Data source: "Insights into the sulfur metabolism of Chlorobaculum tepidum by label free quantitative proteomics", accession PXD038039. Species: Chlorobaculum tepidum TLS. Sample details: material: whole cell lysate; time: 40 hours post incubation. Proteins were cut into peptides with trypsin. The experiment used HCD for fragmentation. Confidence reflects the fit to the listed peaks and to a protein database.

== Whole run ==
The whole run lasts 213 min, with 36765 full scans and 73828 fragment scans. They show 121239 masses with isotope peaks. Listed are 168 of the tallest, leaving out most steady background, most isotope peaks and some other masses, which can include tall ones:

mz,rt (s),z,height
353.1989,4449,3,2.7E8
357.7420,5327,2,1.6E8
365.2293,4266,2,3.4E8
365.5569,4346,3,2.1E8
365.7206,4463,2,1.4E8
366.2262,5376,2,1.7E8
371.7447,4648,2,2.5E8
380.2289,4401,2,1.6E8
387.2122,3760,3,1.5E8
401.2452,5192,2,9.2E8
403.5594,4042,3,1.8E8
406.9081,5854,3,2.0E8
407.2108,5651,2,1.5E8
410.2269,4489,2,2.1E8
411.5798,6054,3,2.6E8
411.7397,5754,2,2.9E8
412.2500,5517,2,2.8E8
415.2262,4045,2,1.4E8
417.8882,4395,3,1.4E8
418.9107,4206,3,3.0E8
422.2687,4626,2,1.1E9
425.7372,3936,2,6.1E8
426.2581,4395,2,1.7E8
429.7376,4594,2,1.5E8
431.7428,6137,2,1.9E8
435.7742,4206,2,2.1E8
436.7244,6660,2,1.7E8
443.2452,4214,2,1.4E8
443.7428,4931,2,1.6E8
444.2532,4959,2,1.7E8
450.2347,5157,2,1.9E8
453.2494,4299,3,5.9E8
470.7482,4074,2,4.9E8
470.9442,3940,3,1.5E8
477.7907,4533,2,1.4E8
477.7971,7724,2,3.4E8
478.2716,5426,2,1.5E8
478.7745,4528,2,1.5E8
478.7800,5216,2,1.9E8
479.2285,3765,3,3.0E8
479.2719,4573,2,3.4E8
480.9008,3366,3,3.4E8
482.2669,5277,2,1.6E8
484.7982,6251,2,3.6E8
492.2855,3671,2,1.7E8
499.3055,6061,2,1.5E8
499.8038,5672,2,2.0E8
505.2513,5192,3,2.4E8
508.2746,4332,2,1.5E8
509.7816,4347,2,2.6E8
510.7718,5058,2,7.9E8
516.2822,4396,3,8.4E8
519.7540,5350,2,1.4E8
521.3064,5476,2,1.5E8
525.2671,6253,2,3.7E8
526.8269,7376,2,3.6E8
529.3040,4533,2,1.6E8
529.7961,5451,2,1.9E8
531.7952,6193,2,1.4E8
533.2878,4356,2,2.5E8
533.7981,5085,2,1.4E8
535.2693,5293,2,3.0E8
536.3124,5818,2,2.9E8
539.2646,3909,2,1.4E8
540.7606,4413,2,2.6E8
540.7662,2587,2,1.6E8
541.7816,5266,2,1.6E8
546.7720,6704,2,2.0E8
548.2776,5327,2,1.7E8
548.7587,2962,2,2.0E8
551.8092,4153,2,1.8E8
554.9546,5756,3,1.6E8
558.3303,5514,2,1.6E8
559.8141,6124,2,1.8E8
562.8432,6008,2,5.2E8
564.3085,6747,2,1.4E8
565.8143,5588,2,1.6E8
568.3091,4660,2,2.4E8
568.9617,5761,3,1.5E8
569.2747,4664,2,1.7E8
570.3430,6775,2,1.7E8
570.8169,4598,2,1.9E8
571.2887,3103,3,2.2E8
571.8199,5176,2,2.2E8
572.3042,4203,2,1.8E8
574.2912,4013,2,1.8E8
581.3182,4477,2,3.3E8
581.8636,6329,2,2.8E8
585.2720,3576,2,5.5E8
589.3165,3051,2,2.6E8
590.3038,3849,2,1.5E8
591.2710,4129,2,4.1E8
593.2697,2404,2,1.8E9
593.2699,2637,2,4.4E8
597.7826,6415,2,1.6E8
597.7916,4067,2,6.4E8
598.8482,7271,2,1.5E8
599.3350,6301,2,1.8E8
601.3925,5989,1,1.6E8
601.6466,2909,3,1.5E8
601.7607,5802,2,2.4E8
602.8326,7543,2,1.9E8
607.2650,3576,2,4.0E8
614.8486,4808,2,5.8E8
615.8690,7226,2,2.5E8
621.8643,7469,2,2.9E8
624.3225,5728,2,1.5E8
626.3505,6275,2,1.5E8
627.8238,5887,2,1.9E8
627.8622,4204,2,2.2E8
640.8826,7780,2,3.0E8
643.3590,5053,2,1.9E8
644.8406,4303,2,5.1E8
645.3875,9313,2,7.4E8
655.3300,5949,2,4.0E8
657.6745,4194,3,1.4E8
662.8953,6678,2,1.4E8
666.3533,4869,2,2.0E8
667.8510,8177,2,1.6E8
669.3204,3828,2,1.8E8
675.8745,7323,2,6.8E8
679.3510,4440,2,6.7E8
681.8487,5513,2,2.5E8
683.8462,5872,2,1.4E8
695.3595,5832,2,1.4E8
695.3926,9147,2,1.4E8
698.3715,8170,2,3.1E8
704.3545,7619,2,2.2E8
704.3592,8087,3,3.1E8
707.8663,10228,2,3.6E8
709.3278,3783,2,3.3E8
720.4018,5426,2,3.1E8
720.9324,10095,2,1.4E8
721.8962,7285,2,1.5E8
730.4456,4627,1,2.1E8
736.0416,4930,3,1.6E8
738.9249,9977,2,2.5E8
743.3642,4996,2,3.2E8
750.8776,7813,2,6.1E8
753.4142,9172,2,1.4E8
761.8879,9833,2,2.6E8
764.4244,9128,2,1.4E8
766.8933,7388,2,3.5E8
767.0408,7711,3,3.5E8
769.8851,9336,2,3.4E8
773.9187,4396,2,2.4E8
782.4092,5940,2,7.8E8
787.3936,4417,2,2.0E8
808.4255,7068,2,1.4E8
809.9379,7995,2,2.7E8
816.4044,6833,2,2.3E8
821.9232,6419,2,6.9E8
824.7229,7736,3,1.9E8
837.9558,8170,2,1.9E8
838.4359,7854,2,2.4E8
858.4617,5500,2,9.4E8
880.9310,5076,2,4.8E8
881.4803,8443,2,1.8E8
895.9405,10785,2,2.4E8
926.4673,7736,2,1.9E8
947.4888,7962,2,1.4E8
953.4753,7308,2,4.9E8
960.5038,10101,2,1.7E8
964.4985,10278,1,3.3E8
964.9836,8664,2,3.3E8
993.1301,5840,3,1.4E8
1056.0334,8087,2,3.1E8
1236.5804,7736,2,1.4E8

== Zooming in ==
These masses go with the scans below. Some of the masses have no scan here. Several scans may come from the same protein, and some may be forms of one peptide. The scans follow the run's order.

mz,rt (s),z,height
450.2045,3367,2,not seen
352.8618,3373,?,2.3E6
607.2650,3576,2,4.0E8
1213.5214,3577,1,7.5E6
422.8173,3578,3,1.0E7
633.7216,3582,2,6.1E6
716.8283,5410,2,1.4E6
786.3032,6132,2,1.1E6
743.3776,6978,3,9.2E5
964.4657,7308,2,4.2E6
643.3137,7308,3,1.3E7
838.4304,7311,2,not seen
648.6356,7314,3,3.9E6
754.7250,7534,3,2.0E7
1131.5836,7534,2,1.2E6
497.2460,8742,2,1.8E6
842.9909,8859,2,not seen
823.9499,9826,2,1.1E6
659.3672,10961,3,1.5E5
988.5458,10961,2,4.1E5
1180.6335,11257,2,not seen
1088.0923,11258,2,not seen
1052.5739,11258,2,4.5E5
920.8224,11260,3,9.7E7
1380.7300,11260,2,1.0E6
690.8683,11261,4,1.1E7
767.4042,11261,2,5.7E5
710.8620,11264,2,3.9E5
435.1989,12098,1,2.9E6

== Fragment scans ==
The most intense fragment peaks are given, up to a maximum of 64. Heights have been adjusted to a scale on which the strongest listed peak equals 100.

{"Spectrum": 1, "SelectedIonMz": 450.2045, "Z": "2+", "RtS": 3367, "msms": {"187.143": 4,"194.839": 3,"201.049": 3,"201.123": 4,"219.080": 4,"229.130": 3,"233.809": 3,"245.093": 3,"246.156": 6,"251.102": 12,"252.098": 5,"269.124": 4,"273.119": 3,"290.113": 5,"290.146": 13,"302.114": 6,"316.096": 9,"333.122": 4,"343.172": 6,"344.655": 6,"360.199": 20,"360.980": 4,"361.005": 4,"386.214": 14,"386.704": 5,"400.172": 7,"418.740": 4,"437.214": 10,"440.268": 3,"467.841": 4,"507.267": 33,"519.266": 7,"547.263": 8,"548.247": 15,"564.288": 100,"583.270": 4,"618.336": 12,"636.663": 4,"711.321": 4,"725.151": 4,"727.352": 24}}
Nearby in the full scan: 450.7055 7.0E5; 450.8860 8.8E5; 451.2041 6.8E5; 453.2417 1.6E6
Identified fragments:
y2 246.156
y3 360.199
y4 507.267
y5 564.288
y6 727.352
y2-NH3 229.130
y3-NH3 343.172
y5-NH3 547.263
Match: GDYGFNAR
Reliability: almost certain

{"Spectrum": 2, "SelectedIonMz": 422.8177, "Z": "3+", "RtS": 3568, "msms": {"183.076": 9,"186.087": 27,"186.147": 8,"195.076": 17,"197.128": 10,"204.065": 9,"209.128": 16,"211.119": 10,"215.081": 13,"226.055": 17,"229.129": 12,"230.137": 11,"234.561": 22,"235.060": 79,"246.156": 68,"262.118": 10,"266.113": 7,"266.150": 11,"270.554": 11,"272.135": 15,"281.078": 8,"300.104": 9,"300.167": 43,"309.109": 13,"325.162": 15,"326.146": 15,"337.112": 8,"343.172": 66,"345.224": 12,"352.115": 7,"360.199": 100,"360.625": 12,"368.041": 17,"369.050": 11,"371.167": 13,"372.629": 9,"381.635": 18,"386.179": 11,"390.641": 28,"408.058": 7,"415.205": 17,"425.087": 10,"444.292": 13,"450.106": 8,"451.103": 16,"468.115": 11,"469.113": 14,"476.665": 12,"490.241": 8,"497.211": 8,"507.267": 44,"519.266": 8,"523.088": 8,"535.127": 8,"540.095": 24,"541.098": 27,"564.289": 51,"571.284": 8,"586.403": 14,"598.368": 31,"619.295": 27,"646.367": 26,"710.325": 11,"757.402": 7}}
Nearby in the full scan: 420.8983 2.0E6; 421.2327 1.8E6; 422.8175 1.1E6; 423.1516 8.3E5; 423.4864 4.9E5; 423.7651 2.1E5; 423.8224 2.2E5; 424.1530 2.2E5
Compared with scan 1, the neutral mass is about 367.04 Da heavier. Recurring here: scan 1's y2, y3, y4 and y5.
Identified fragments:
y2 246.156
y3 360.199
y4 507.267
y5 564.289
b2 186.087
b5 540.095
y2-NH3 229.129
y3-NH3 343.172
y4-NH3 490.241
y6-NH3 710.325
Match: NAEGDYGFNAR with an iron(III) ion in place of three protons (+52.911 Da) (unlocalised)
Reliability: highly likely

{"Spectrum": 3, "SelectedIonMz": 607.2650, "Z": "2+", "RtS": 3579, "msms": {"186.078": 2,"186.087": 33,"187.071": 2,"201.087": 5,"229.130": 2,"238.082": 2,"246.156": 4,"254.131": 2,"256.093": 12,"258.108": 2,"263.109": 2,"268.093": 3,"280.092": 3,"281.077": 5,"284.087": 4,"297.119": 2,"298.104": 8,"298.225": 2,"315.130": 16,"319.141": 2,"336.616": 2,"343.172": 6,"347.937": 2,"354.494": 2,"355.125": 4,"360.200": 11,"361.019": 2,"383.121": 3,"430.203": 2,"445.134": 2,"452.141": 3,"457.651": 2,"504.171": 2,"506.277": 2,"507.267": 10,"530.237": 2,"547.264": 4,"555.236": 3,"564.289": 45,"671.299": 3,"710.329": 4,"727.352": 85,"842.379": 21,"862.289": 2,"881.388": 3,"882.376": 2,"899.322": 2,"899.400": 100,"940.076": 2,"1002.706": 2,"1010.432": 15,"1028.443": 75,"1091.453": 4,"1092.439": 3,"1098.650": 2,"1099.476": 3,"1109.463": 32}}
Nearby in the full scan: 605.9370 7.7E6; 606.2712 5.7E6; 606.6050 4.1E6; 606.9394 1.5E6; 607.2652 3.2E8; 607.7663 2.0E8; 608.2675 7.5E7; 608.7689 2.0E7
Compared with scan 2, the neutral mass is about 52.92 Da lighter. Recurring here: that scan's b2, y2, y3, y4 and y5.
Identified fragments:
y2 246.156
y3 360.200
y4 507.267
y5 564.289
y6 727.352
y7 842.379
y8 899.400
y9 1028.443
y10 1099.476
b2 186.087
b3 315.130
y2-NH3 229.130
y3-NH3 343.172
y5-NH3 547.264
y6-NH3 710.329
y8-H2O 881.388
y8-NH3 882.376
y9-H2O 1010.432
b3-H2O 297.119
b3-NH3 298.104
b4-NH3 355.125
internal-EG 187.071
internal-AE 201.087
internal-AEG 258.108
internal-GFN 319.141
Match: NAEGDYGFNAR
Reliability: almost certain

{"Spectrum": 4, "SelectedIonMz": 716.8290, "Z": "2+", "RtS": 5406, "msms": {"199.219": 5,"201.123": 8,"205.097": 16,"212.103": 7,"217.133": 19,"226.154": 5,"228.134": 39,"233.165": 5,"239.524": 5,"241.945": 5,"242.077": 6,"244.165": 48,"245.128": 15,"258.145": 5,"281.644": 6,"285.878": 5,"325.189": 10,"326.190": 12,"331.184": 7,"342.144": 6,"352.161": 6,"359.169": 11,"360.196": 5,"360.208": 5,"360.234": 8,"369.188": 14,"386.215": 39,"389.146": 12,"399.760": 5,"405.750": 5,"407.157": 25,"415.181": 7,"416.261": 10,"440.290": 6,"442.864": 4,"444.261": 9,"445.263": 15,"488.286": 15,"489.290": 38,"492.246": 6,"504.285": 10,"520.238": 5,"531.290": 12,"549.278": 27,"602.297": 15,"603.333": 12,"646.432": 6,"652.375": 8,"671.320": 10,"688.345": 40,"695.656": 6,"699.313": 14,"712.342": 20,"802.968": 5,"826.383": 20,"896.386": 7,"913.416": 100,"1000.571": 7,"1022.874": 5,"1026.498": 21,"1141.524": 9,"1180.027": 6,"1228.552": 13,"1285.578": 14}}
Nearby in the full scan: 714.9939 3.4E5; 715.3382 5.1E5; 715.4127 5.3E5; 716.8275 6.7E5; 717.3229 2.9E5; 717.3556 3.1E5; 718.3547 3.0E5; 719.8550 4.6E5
Identified fragments:
y3 386.215
y4 549.278
y5 712.342
y6 826.383
y7 913.416
y8 1026.498
y9 1141.524
y10 1228.552
y11 1285.578
b2 205.097
b4 407.157
b5 520.238
y3-NH3 369.188
y7-NH3 896.386
b4-H2O 389.146
a5 492.246
Match: FGSDISNYYPNR
Reliability: almost certain

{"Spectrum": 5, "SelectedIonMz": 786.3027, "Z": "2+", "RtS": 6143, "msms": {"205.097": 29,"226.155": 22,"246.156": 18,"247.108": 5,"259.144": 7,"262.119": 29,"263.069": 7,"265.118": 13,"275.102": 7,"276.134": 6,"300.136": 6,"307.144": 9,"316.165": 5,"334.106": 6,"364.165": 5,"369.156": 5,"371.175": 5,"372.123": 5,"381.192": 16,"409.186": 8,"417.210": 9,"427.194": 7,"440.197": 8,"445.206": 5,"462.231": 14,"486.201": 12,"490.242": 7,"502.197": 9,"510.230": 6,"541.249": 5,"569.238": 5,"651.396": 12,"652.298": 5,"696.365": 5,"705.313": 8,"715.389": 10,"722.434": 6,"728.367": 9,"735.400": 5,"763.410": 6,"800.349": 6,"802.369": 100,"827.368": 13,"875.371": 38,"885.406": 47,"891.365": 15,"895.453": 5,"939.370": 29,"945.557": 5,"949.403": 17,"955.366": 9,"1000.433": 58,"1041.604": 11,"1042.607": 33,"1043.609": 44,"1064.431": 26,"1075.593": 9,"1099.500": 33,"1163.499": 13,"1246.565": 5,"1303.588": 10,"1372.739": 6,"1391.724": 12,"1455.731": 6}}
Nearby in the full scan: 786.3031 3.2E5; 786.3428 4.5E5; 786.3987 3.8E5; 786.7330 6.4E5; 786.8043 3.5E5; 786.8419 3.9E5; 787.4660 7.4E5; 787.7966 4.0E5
Identified fragments:
y10 939.370
b3 334.106
b5 502.197
y2-CH4SO 265.118
y10-CH4SO 875.371
b6-CH4SO 569.238
Match: ADM(+15.99)PAMPPGGMGGGM(+15.99)Y
Reliability: less likely
Runners-up: ADM(+15.99)PAMPPGGM(+15.99)GGGMY (less likely)
Further peaks fit a co-eluting peptide: GFGFVDM(+15.99)PNESEAR [z=2] - b2 205.097, y2 246.156, b3 262.119, b4 409.186, y4 462.231, y6 705.313, y7 802.369, y8 949.403, y9 1064.431, y10 1163.499

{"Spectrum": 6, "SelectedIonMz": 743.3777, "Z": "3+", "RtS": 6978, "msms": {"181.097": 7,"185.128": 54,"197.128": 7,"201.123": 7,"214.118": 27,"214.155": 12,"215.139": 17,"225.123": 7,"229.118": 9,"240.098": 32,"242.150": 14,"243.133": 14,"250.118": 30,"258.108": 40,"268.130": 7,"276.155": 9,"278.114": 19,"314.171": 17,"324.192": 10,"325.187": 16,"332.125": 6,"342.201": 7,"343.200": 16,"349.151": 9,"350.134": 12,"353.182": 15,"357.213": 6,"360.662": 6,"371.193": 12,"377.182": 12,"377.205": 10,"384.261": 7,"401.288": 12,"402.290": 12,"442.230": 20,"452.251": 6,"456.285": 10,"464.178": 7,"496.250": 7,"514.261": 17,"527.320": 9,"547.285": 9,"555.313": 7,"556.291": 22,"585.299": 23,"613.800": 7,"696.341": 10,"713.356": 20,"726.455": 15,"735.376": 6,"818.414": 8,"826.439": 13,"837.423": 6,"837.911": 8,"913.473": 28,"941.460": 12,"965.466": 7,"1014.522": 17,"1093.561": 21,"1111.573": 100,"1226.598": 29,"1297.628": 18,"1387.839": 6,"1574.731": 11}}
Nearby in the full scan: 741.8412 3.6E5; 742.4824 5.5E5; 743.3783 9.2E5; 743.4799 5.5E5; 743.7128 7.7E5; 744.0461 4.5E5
Identified fragments:
y2 276.155
y3 377.205
y4 514.261
y5 585.299
y6 713.356
y7 826.439
y8 913.473
y9 1014.522
y10 1111.573
y10^2+ 556.291
y11 1226.598
y11^2+ 613.800
y12 1297.628
y14 1574.731
b2 185.128
b3 314.171
b4 442.230
b5 555.313
y4-H2O 496.250
y10-H2O 1093.561
y10-H2O^2+ 547.285
a5 527.320
internal-SI 201.123
internal-VN 214.118
internal-QI-CO 214.155
internal-LE-CO 215.139
internal-LE-H2O 225.123
internal-EQ-H2O 240.098
internal-QI 242.150
internal-LE 243.133
internal-NY-CO 250.118
internal-EQ 258.108
internal-NY 278.114
internal-NYA 349.151
internal-YAD 350.134
internal-LEQ-H2O 353.182
internal-LEQ 371.193
internal-VNY 377.182
internal-NYAD 464.178
Match: ALEQIVNYADPTSIQAHTEK
Reliability: almost certain

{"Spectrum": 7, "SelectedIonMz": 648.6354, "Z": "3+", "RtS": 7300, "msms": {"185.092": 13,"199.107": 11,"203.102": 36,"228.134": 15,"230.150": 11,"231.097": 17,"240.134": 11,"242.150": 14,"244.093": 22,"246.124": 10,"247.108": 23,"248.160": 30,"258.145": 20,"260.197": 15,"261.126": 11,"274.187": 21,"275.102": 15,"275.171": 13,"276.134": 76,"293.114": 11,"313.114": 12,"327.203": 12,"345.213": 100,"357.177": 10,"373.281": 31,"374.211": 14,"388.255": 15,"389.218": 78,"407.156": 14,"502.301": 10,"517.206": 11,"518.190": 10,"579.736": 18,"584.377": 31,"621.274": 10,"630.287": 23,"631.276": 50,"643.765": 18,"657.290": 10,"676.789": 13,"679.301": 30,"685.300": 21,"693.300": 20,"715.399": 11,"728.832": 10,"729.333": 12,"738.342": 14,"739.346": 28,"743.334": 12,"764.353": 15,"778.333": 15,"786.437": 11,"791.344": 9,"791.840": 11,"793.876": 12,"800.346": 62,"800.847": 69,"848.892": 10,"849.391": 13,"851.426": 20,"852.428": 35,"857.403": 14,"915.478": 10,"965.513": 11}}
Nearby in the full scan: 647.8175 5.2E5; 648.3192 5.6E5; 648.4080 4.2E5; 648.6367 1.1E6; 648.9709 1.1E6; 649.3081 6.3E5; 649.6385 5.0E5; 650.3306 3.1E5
Identified fragments:
y2 248.160
y3 345.213
y7 715.399
y8 786.437
y9 915.478
y15^2+ 857.403
b2 231.097
y2-H2O 230.150
y3-H2O 327.203
y15-NH3^2+ 848.892
a2 203.102
y15-NH3^2+ M+1 849.391
Match: TEQYENLIEAGVVDPTK + a calcium ion in place of two protons (+37.947 Da) (site open)
Reliability: about even

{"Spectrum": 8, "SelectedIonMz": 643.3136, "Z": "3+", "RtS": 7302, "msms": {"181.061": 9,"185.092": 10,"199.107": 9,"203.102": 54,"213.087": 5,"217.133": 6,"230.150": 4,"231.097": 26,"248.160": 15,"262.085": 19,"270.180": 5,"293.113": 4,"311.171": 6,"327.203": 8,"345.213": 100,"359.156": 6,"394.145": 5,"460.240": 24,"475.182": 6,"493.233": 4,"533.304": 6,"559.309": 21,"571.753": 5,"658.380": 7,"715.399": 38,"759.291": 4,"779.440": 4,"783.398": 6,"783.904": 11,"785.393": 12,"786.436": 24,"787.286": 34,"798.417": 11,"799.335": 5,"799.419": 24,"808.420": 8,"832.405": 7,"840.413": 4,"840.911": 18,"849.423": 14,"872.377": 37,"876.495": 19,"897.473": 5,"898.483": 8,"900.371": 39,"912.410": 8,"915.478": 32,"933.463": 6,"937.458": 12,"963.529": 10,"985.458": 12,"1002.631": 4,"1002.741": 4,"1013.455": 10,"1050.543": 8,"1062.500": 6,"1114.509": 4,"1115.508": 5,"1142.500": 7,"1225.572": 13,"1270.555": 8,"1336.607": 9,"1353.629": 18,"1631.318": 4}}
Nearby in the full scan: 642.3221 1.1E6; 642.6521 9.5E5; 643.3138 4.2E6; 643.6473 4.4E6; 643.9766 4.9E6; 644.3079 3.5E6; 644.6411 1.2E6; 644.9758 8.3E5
Identified fragments:
y2 248.160
y3 345.213
y4 460.240
y5 559.309
y6 658.380
y7 715.399
y8 786.436
y9 915.478
y14^2+ 785.393
y15^2+ 849.423
b2 231.097
b3 359.156
b6 787.286
b7 900.371
b8 1013.455
b9 1142.500
b11 1270.555
y2-H2O 230.150
y3-H2O 327.203
y9-H2O 897.473
y15-H2O^2+ 840.413
y15-NH3^2+ 840.911
b2-H2O 213.087
a2 203.102
a6 759.291
a7 872.377
a8 985.458
a9 1114.509
internal-PT 199.107
a9 M+1 1115.508
Match: TEQYENLIEAGVVDPTK plus a sodium ion in place of a proton (+21.982 Da), site not determined
Reliability: highly likely

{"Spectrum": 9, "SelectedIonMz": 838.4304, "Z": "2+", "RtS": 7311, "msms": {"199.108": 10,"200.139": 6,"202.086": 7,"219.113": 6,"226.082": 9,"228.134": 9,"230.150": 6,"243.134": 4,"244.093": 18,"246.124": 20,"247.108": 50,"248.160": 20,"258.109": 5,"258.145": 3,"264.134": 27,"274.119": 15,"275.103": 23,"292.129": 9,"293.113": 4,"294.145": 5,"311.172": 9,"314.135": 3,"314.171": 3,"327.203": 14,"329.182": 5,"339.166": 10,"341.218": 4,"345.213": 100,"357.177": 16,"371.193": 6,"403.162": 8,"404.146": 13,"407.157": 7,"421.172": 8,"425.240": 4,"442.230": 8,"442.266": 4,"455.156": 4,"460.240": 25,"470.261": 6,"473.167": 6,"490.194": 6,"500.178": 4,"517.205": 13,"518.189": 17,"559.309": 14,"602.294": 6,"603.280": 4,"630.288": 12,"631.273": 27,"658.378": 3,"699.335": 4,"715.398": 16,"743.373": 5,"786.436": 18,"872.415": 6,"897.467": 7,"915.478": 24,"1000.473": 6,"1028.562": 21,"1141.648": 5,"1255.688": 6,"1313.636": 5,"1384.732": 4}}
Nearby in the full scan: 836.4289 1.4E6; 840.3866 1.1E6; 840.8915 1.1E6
Against scan 8, this peptide measures about 252.07 Da lighter. The peaks in common include scan 8's y2, y3, y4, y5, y6, y7, y8 and y9.
Identified fragments:
y2 248.160
y3 345.213
y4 460.240
y5 559.309
y6 658.378
y7 715.398
y8 786.436
y9 915.478
y10 1028.562
y11 1141.648
y12 1255.688
y13 1384.732
b2 292.129
b3 421.172
y2-H2O 230.150
y3-H2O 327.203
y4-H2O 442.230
y9-H2O 897.467
b2-H2O 274.119
b2-NH3 275.103
b3-H2O 403.162
b3-NH3 404.146
b4-H2O 517.205
b4-NH3 518.189
b5-H2O 630.288
b5-NH3 631.273
b6-H2O 743.373
b7-H2O 872.415
b9-H2O 1000.473
b12-H2O 1313.636
a2 264.134
internal-PT 199.108
internal-NL-CO 200.139
internal-EN-H2O 226.082
internal-NL 228.134
internal-IE 243.134
internal-EN 244.093
internal-EAG 258.109
internal-YE 293.113
internal-DPT 314.135
internal-IEA 314.171
internal-ENL-H2O 339.166
internal-NLI 341.218
internal-ENL 357.177
internal-IEAG 371.193
internal-YEN 407.157
internal-ENLI 470.261
Match: QYENLIEAGVVDPTK
Reliability: almost certain

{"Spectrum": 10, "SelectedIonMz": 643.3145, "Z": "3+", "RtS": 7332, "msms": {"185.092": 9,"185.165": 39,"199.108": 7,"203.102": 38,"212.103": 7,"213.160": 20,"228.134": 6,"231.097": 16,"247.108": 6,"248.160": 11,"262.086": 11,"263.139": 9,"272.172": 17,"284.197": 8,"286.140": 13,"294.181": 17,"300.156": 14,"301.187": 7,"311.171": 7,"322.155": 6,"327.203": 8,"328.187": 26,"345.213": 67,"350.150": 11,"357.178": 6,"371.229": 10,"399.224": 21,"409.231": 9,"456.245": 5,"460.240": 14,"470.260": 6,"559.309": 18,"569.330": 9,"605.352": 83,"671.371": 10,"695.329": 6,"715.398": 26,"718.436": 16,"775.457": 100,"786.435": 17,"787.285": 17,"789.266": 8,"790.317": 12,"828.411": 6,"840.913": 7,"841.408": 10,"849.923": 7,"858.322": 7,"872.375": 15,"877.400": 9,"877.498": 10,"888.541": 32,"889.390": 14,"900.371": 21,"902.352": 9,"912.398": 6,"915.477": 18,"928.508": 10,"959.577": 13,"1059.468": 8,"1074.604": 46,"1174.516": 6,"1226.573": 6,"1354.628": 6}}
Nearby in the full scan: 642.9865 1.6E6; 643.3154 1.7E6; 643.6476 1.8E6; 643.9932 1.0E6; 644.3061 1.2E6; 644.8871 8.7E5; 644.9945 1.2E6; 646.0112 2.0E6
Same precursor as scan 8. Shared peaks include that scan's b7, y2, y3, y4, y5, y7, y8 and y9.
Identified fragments:
y2 248.160
y3 345.213
y4 460.240
y5 559.309
y7 715.398
y8 786.435
y9 915.477
b2 231.097
b6 787.285
b7 900.371
y3-H2O 327.203
y3-NH3 328.187
y15-NH3^2+ 840.913
a2 203.102
a7 872.375
internal-AGV 228.134
internal-EAGV 357.178
internal-NLIE 470.260
y15-NH3^2+ M+1 841.408
Match: TEQYENLIEAGVVDPTK, carrying a sodium ion in place of a proton (+21.982 Da) at an undetermined site
Reliability: highly likely

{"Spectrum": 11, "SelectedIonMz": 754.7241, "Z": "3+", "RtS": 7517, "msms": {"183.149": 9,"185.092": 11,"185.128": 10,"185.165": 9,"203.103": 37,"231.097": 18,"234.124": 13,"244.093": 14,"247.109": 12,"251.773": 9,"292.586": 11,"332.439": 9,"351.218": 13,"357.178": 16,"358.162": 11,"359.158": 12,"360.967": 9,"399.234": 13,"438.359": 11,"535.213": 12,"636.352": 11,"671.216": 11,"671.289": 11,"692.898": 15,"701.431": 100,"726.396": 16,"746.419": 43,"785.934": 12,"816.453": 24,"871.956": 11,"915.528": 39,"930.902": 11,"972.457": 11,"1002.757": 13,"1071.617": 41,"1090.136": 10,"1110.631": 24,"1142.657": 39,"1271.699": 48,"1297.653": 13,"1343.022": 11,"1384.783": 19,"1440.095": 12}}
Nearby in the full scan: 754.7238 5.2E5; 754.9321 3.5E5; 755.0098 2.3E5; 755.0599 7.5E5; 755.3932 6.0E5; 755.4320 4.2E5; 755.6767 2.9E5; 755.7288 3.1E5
Identified fragments:
y6 701.431
y6^2+ 351.218
y7 816.453
y8 915.528
y10 1071.617
y11 1142.657
y12 1271.699
y12^2+ 636.352
y13 1384.783
y13^2+ 692.898
b2 231.097
b3 359.158
a2 203.103
internal-EN 244.093
internal-ENL 357.178
internal-QYEN 535.213
Match: TEQYENLIEAGVVDPTKVTR
Reliability: highly likely

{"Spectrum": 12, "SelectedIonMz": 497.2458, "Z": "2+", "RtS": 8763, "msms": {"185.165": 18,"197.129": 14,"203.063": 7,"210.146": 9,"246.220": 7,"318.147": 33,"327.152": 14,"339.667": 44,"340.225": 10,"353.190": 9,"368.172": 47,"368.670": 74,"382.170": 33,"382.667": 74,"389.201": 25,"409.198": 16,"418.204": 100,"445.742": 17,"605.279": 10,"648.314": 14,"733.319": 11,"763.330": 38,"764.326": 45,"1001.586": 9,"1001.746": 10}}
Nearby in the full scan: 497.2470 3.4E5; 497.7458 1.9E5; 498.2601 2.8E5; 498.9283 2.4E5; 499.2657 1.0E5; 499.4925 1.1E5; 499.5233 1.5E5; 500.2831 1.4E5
Identified fragments: nothing assigned
Match: unknown

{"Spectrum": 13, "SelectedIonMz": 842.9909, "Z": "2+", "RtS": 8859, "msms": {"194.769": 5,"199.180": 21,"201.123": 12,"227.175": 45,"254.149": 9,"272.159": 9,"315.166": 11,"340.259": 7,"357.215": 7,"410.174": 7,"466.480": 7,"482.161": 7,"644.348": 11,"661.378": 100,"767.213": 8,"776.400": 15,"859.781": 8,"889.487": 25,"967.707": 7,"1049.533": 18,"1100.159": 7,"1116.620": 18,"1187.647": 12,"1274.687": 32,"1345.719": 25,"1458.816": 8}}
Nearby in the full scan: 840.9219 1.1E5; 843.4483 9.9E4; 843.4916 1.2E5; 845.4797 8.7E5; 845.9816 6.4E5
Identified fragments:
y5 661.378
y6 776.400
y7 889.487
y9 1116.620
y10 1187.647
y11 1274.687
y12 1345.719
y13 1458.816
b2 227.175
b3 340.259
y5-NH3 644.348
a2 199.180
internal-LAS-H2O 254.149
internal-LAS 272.159
Match: LLLASANLLDPNFKR
Reliability: almost certain

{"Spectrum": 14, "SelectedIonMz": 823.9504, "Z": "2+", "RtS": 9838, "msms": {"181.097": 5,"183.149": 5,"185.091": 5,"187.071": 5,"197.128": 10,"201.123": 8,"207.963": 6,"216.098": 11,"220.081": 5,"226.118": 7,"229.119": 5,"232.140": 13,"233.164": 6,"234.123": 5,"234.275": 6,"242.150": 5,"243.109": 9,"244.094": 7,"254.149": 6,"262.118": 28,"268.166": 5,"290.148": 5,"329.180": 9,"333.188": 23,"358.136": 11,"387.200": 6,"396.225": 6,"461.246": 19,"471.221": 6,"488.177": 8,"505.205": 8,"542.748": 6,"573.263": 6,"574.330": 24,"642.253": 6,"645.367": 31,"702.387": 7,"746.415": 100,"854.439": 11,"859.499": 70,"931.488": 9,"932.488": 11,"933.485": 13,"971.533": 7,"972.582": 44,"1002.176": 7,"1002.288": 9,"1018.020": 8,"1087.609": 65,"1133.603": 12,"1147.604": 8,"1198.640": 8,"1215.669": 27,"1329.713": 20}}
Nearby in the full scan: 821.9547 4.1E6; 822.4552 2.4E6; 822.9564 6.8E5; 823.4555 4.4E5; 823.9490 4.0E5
Identified fragments:
y2 232.140
y3 333.188
y4 461.246
y5 574.330
y6 645.367
y7 746.415
y8 859.499
y9 972.582
y10 1087.609
y11 1215.669
y12 1329.713
y11-NH3 1198.640
internal-DL-CO 201.123
internal-QD-CO 216.098
internal-DL 229.119
internal-FN-CO 234.123
internal-LQ 242.150
internal-NQ 243.109
internal-QD 244.094
internal-FN 262.118
internal-NQD 358.136
internal-NQDL 471.221
internal-FNQD 505.205
Match: GLFNQDLITALQTGR
Reliability: almost certain

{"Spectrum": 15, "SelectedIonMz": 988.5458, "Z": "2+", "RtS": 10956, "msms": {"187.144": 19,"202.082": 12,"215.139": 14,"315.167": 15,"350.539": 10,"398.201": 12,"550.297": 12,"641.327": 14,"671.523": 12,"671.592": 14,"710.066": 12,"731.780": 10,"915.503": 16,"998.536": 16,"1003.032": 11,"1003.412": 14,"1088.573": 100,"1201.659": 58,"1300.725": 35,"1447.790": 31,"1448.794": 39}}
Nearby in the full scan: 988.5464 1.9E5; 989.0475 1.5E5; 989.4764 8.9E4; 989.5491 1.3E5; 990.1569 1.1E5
Identified fragments:
y4 550.297
y9 1088.573
y10 1201.659
y11 1300.725
y12 1447.790
b2 215.139
b4-H2O 398.201
a2 187.144
internal-SN 202.082
internal-LSN 315.167
y12 M+1 1448.794
Match: TLSNLFVIPVQVDRFEV
Reliability: highly likely

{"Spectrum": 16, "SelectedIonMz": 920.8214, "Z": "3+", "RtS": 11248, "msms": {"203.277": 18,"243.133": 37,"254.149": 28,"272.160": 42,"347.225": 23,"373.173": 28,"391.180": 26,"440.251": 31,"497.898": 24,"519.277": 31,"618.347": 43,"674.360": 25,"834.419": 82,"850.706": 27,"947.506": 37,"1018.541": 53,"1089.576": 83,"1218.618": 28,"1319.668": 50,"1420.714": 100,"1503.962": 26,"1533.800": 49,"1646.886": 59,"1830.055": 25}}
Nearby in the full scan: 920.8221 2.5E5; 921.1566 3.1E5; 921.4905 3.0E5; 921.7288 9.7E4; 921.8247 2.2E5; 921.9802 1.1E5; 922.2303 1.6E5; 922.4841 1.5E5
Identified fragments:
y3 391.180
y4 519.277
y5 618.347
y7 834.419
y8 947.506
y9 1018.541
y10 1089.576
y11 1218.618
y12 1319.668
y13 1420.714
y14 1533.800
y15 1646.886
b3 272.160
y3-H2O 373.173
b3-H2O 254.149
internal-LE 243.133
Match: SALENAASVASILLTTEAAITDVKEDK
Reliability: almost certain

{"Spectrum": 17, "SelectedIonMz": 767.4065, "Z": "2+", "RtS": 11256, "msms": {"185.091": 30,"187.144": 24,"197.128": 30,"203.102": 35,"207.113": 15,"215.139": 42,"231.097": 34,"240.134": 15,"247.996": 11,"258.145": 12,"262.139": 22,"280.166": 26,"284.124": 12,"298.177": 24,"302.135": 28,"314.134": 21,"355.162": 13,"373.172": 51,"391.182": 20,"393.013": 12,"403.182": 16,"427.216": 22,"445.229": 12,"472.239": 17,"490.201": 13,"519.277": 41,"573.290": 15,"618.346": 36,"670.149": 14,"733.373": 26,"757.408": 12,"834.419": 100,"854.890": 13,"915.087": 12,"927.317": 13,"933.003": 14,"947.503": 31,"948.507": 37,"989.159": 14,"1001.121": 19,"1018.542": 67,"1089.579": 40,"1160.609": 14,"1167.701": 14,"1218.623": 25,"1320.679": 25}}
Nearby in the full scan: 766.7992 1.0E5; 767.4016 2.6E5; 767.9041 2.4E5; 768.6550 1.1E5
Compared with scan 16, this peptide measures about 1226.64 Da lighter. The two peak together, so the shorter may have broken off the longer in the ion source. Recurring here: scan 16's y3, y4, y5, y7, y8, y9, y10 and y11.
Identified fragments:
y2 262.139
y3 391.182
y4 519.277
y5 618.346
y6 733.373
y7 834.419
y8 947.503
y9 1018.542
y10 1089.579
y11 1218.623
b2 215.139
b4 445.229
y3-H2O 373.172
b2-H2O 197.128
b3-H2O 298.177
b4-H2O 427.216
a2 187.144
internal-TT-H2O 185.091
internal-TT 203.102
internal-TE 231.097
internal-KE-H2O 240.134
internal-KE 258.145
internal-TEA-H2O 284.124
internal-TEA 302.135
internal-TTEA 403.182
internal-DVKE 472.239
y8 M+1 948.507
Match: LTTEAAITDVKEDK
Reliability: almost certain

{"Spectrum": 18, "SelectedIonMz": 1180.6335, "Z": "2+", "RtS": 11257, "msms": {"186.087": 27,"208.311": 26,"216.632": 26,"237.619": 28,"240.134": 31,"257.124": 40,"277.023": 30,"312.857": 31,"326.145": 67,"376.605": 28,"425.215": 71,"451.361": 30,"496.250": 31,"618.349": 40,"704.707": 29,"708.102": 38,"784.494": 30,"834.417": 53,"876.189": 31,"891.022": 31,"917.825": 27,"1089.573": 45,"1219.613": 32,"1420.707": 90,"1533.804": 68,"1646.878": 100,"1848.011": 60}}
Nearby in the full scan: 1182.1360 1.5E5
Relative to scan 16, this peptide measures about 400.19 Da lighter. Shared peaks include scan 16's y5, y7, y10, y13, y14 and y15.
Identified fragments:
y5 618.349
y7 834.417
y10 1089.573
y13 1420.707
y14 1533.804
y15 1646.878
b2 186.087
b3 257.124
b4-H2O 326.145
b5-H2O 425.215
b6-H2O 496.250
Match: NAASVASILLTTEAAITDVKEDK
Reliability: highly likely

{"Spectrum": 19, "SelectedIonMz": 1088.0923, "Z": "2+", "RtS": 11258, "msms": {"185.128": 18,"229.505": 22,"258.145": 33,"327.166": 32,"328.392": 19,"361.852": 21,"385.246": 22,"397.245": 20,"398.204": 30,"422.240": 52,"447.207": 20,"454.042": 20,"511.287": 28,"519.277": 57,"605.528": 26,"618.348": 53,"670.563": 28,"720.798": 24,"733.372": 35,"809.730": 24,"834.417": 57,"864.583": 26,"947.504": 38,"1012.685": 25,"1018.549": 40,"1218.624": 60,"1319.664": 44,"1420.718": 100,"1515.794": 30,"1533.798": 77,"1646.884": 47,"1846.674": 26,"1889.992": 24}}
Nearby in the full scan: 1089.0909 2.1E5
Compared with scan 18, this peptide measures about 185.08 Da lighter. The peaks in common include that scan's y5, y7, y13, y14 and y15.
Identified fragments:
y4 519.277
y5 618.348
y6 733.372
y7 834.417
y8 947.504
y9 1018.549
y11 1218.624
y12 1319.664
y13 1420.718
y14 1533.798
y15 1646.884
b3 258.145
y14-H2O 1515.794
b5-H2O 398.204
b6-H2O 511.287
internal-AI 185.128
internal-ASIL 385.246
Match: ASVASILLTTEAAITDVKEDK
Reliability: almost certain

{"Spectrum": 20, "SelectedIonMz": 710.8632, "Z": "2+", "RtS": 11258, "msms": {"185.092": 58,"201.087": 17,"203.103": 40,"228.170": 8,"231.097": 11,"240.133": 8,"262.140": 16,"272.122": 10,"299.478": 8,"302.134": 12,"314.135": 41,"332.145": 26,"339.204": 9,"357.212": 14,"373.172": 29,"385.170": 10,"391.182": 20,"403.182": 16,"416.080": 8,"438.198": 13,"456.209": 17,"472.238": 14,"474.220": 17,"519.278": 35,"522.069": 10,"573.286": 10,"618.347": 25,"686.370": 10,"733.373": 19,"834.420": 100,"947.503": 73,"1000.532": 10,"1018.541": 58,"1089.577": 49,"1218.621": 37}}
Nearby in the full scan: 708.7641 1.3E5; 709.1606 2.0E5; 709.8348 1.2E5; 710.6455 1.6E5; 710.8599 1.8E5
Relative to scan 17, the neutral mass is about 113.09 Da lighter. Recurring here: that scan's y4, y5, y6, y7, y8, y9, y10 and y11. Shifted by that mass: that scan's b4 to 332.145 (b3 here).
Identified fragments:
y2 262.140
y3 391.182
y4 519.278
y5 618.347
y6 733.373
y7 834.420
y8 947.503
y9 1018.541
y10 1089.577
y11 1218.621
b2 203.103
b3 332.145
b4 403.182
b5 474.220
y3-H2O 373.172
y9-H2O 1000.532
b2-H2O 185.092
b3-H2O 314.135
b4-H2O 385.170
b5-H2O 456.209
internal-EA 201.087
internal-VK 228.170
internal-TE 231.097
internal-EAA 272.122
internal-TEA 302.134
internal-VKE-H2O 339.204
internal-VKE 357.212
internal-DVKE 472.238
Match: TTEAAITDVKEDK
Reliability: almost certain

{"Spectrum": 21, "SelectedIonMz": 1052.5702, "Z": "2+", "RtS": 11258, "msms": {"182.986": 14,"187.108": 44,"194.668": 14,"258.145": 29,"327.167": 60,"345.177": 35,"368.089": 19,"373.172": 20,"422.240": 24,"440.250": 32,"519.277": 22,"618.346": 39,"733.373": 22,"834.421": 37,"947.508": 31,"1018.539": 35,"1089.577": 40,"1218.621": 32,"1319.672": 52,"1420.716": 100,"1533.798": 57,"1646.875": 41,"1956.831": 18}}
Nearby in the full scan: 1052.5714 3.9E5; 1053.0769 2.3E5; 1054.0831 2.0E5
Relative to scan 19, this peptide measures about 71.04 Da lighter. Recurring here: scan 19's y7, y8, y9, y11, y12, y13, y14 and y15. Shifted by that mass: that scan's b3 to 187.108 (b2 here).
Identified fragments:
y4 519.277
y5 618.346
y6 733.373
y7 834.421
y8 947.508
y9 1018.539
y10 1089.577
y11 1218.621
y12 1319.672
y13 1420.716
y14 1533.798
y15 1646.875
b2 187.108
b3 258.145
b4 345.177
y3-H2O 373.172
b4-H2O 327.167
b5-H2O 440.250
Match: SVASILLTTEAAITDVKEDK
Reliability: almost certain

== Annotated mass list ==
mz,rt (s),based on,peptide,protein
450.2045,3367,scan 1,GDYGFNAR,groEL
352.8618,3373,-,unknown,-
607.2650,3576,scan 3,NAEGDYGFNAR,groEL
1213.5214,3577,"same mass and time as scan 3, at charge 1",NAEGDYGFNAR,groEL
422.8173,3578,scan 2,NAEGDYGFNAR + an iron(III) ion in place of three protons (+52.911 Da) (site open),groEL
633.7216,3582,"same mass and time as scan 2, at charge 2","NAEGDYGFNAR, carrying an iron(III) ion in place of three protons (+52.911 Da) at an undetermined site",groEL
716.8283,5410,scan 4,FGSDISNYYPNR,Helicase HerA central domain-containing protein (Q8KB74)
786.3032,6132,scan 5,ADM(+15.99)PAMPPGGMGGGM(+15.99)Y (only a guess),"groEL, if the peptide is right"
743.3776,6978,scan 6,ALEQIVNYADPTSIQAHTEK,Helicase HerA central domain-containing protein (Q8KB74)
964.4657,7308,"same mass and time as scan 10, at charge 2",TEQYENLIEAGVVDPTK with a sodium ion in place of a proton (+21.982 Da) (unlocalised),groEL
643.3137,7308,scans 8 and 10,"TEQYENLIEAGVVDPTK plus a sodium ion in place of a proton (+21.982 Da), site not determined",groEL
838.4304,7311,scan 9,QYENLIEAGVVDPTK,groEL
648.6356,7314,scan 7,"TEQYENLIEAGVVDPTK plus a calcium ion in place of two protons (+37.947 Da), site not determined (only a guess)","groEL, if the peptide is right"
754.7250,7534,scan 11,TEQYENLIEAGVVDPTKVTR,groEL
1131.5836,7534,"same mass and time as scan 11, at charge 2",TEQYENLIEAGVVDPTKVTR,groEL
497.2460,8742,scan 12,unknown,-
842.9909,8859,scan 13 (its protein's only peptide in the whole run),LLLASANLLDPNFKR,CT0663 (rests on one peptide)
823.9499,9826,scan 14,GLFNQDLITALQTGR,Helicase HerA central domain-containing protein (Q8KB74)
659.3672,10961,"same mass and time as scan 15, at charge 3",TLSNLFVIPVQVDRFEV,Helicase HerA central domain-containing protein (Q8KB74)
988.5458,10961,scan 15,TLSNLFVIPVQVDRFEV,Helicase HerA central domain-containing protein (Q8KB74)
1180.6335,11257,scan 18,NAASVASILLTTEAAITDVKEDK,groEL
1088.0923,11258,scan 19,ASVASILLTTEAAITDVKEDK,groEL
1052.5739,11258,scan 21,SVASILLTTEAAITDVKEDK,groEL
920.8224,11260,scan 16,SALENAASVASILLTTEAAITDVKEDK,groEL
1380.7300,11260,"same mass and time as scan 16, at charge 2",SALENAASVASILLTTEAAITDVKEDK,groEL
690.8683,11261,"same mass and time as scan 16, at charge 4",SALENAASVASILLTTEAAITDVKEDK,groEL
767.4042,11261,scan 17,LTTEAAITDVKEDK,groEL
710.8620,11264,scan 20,TTEAAITDVKEDK,groEL
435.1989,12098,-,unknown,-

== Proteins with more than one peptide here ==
- Scans 1, 2, 3, 8, 9, 10, 11, 16, 17, 18, 19, 20 and 21: 11 peptides of Chaperonin GroEL (groEL, Q8KF02). These scans cover residues 472-529 of its 545 residues. Scans 5 and 7 may belong here too.
- Scans 4, 6, 14 and 15: 4 peptides of Helicase HerA central domain-containing protein (CT1915, Q8KB74). These scans cover residues 166-177, 188-207, 420-434 and 685-701 of its 701 residues.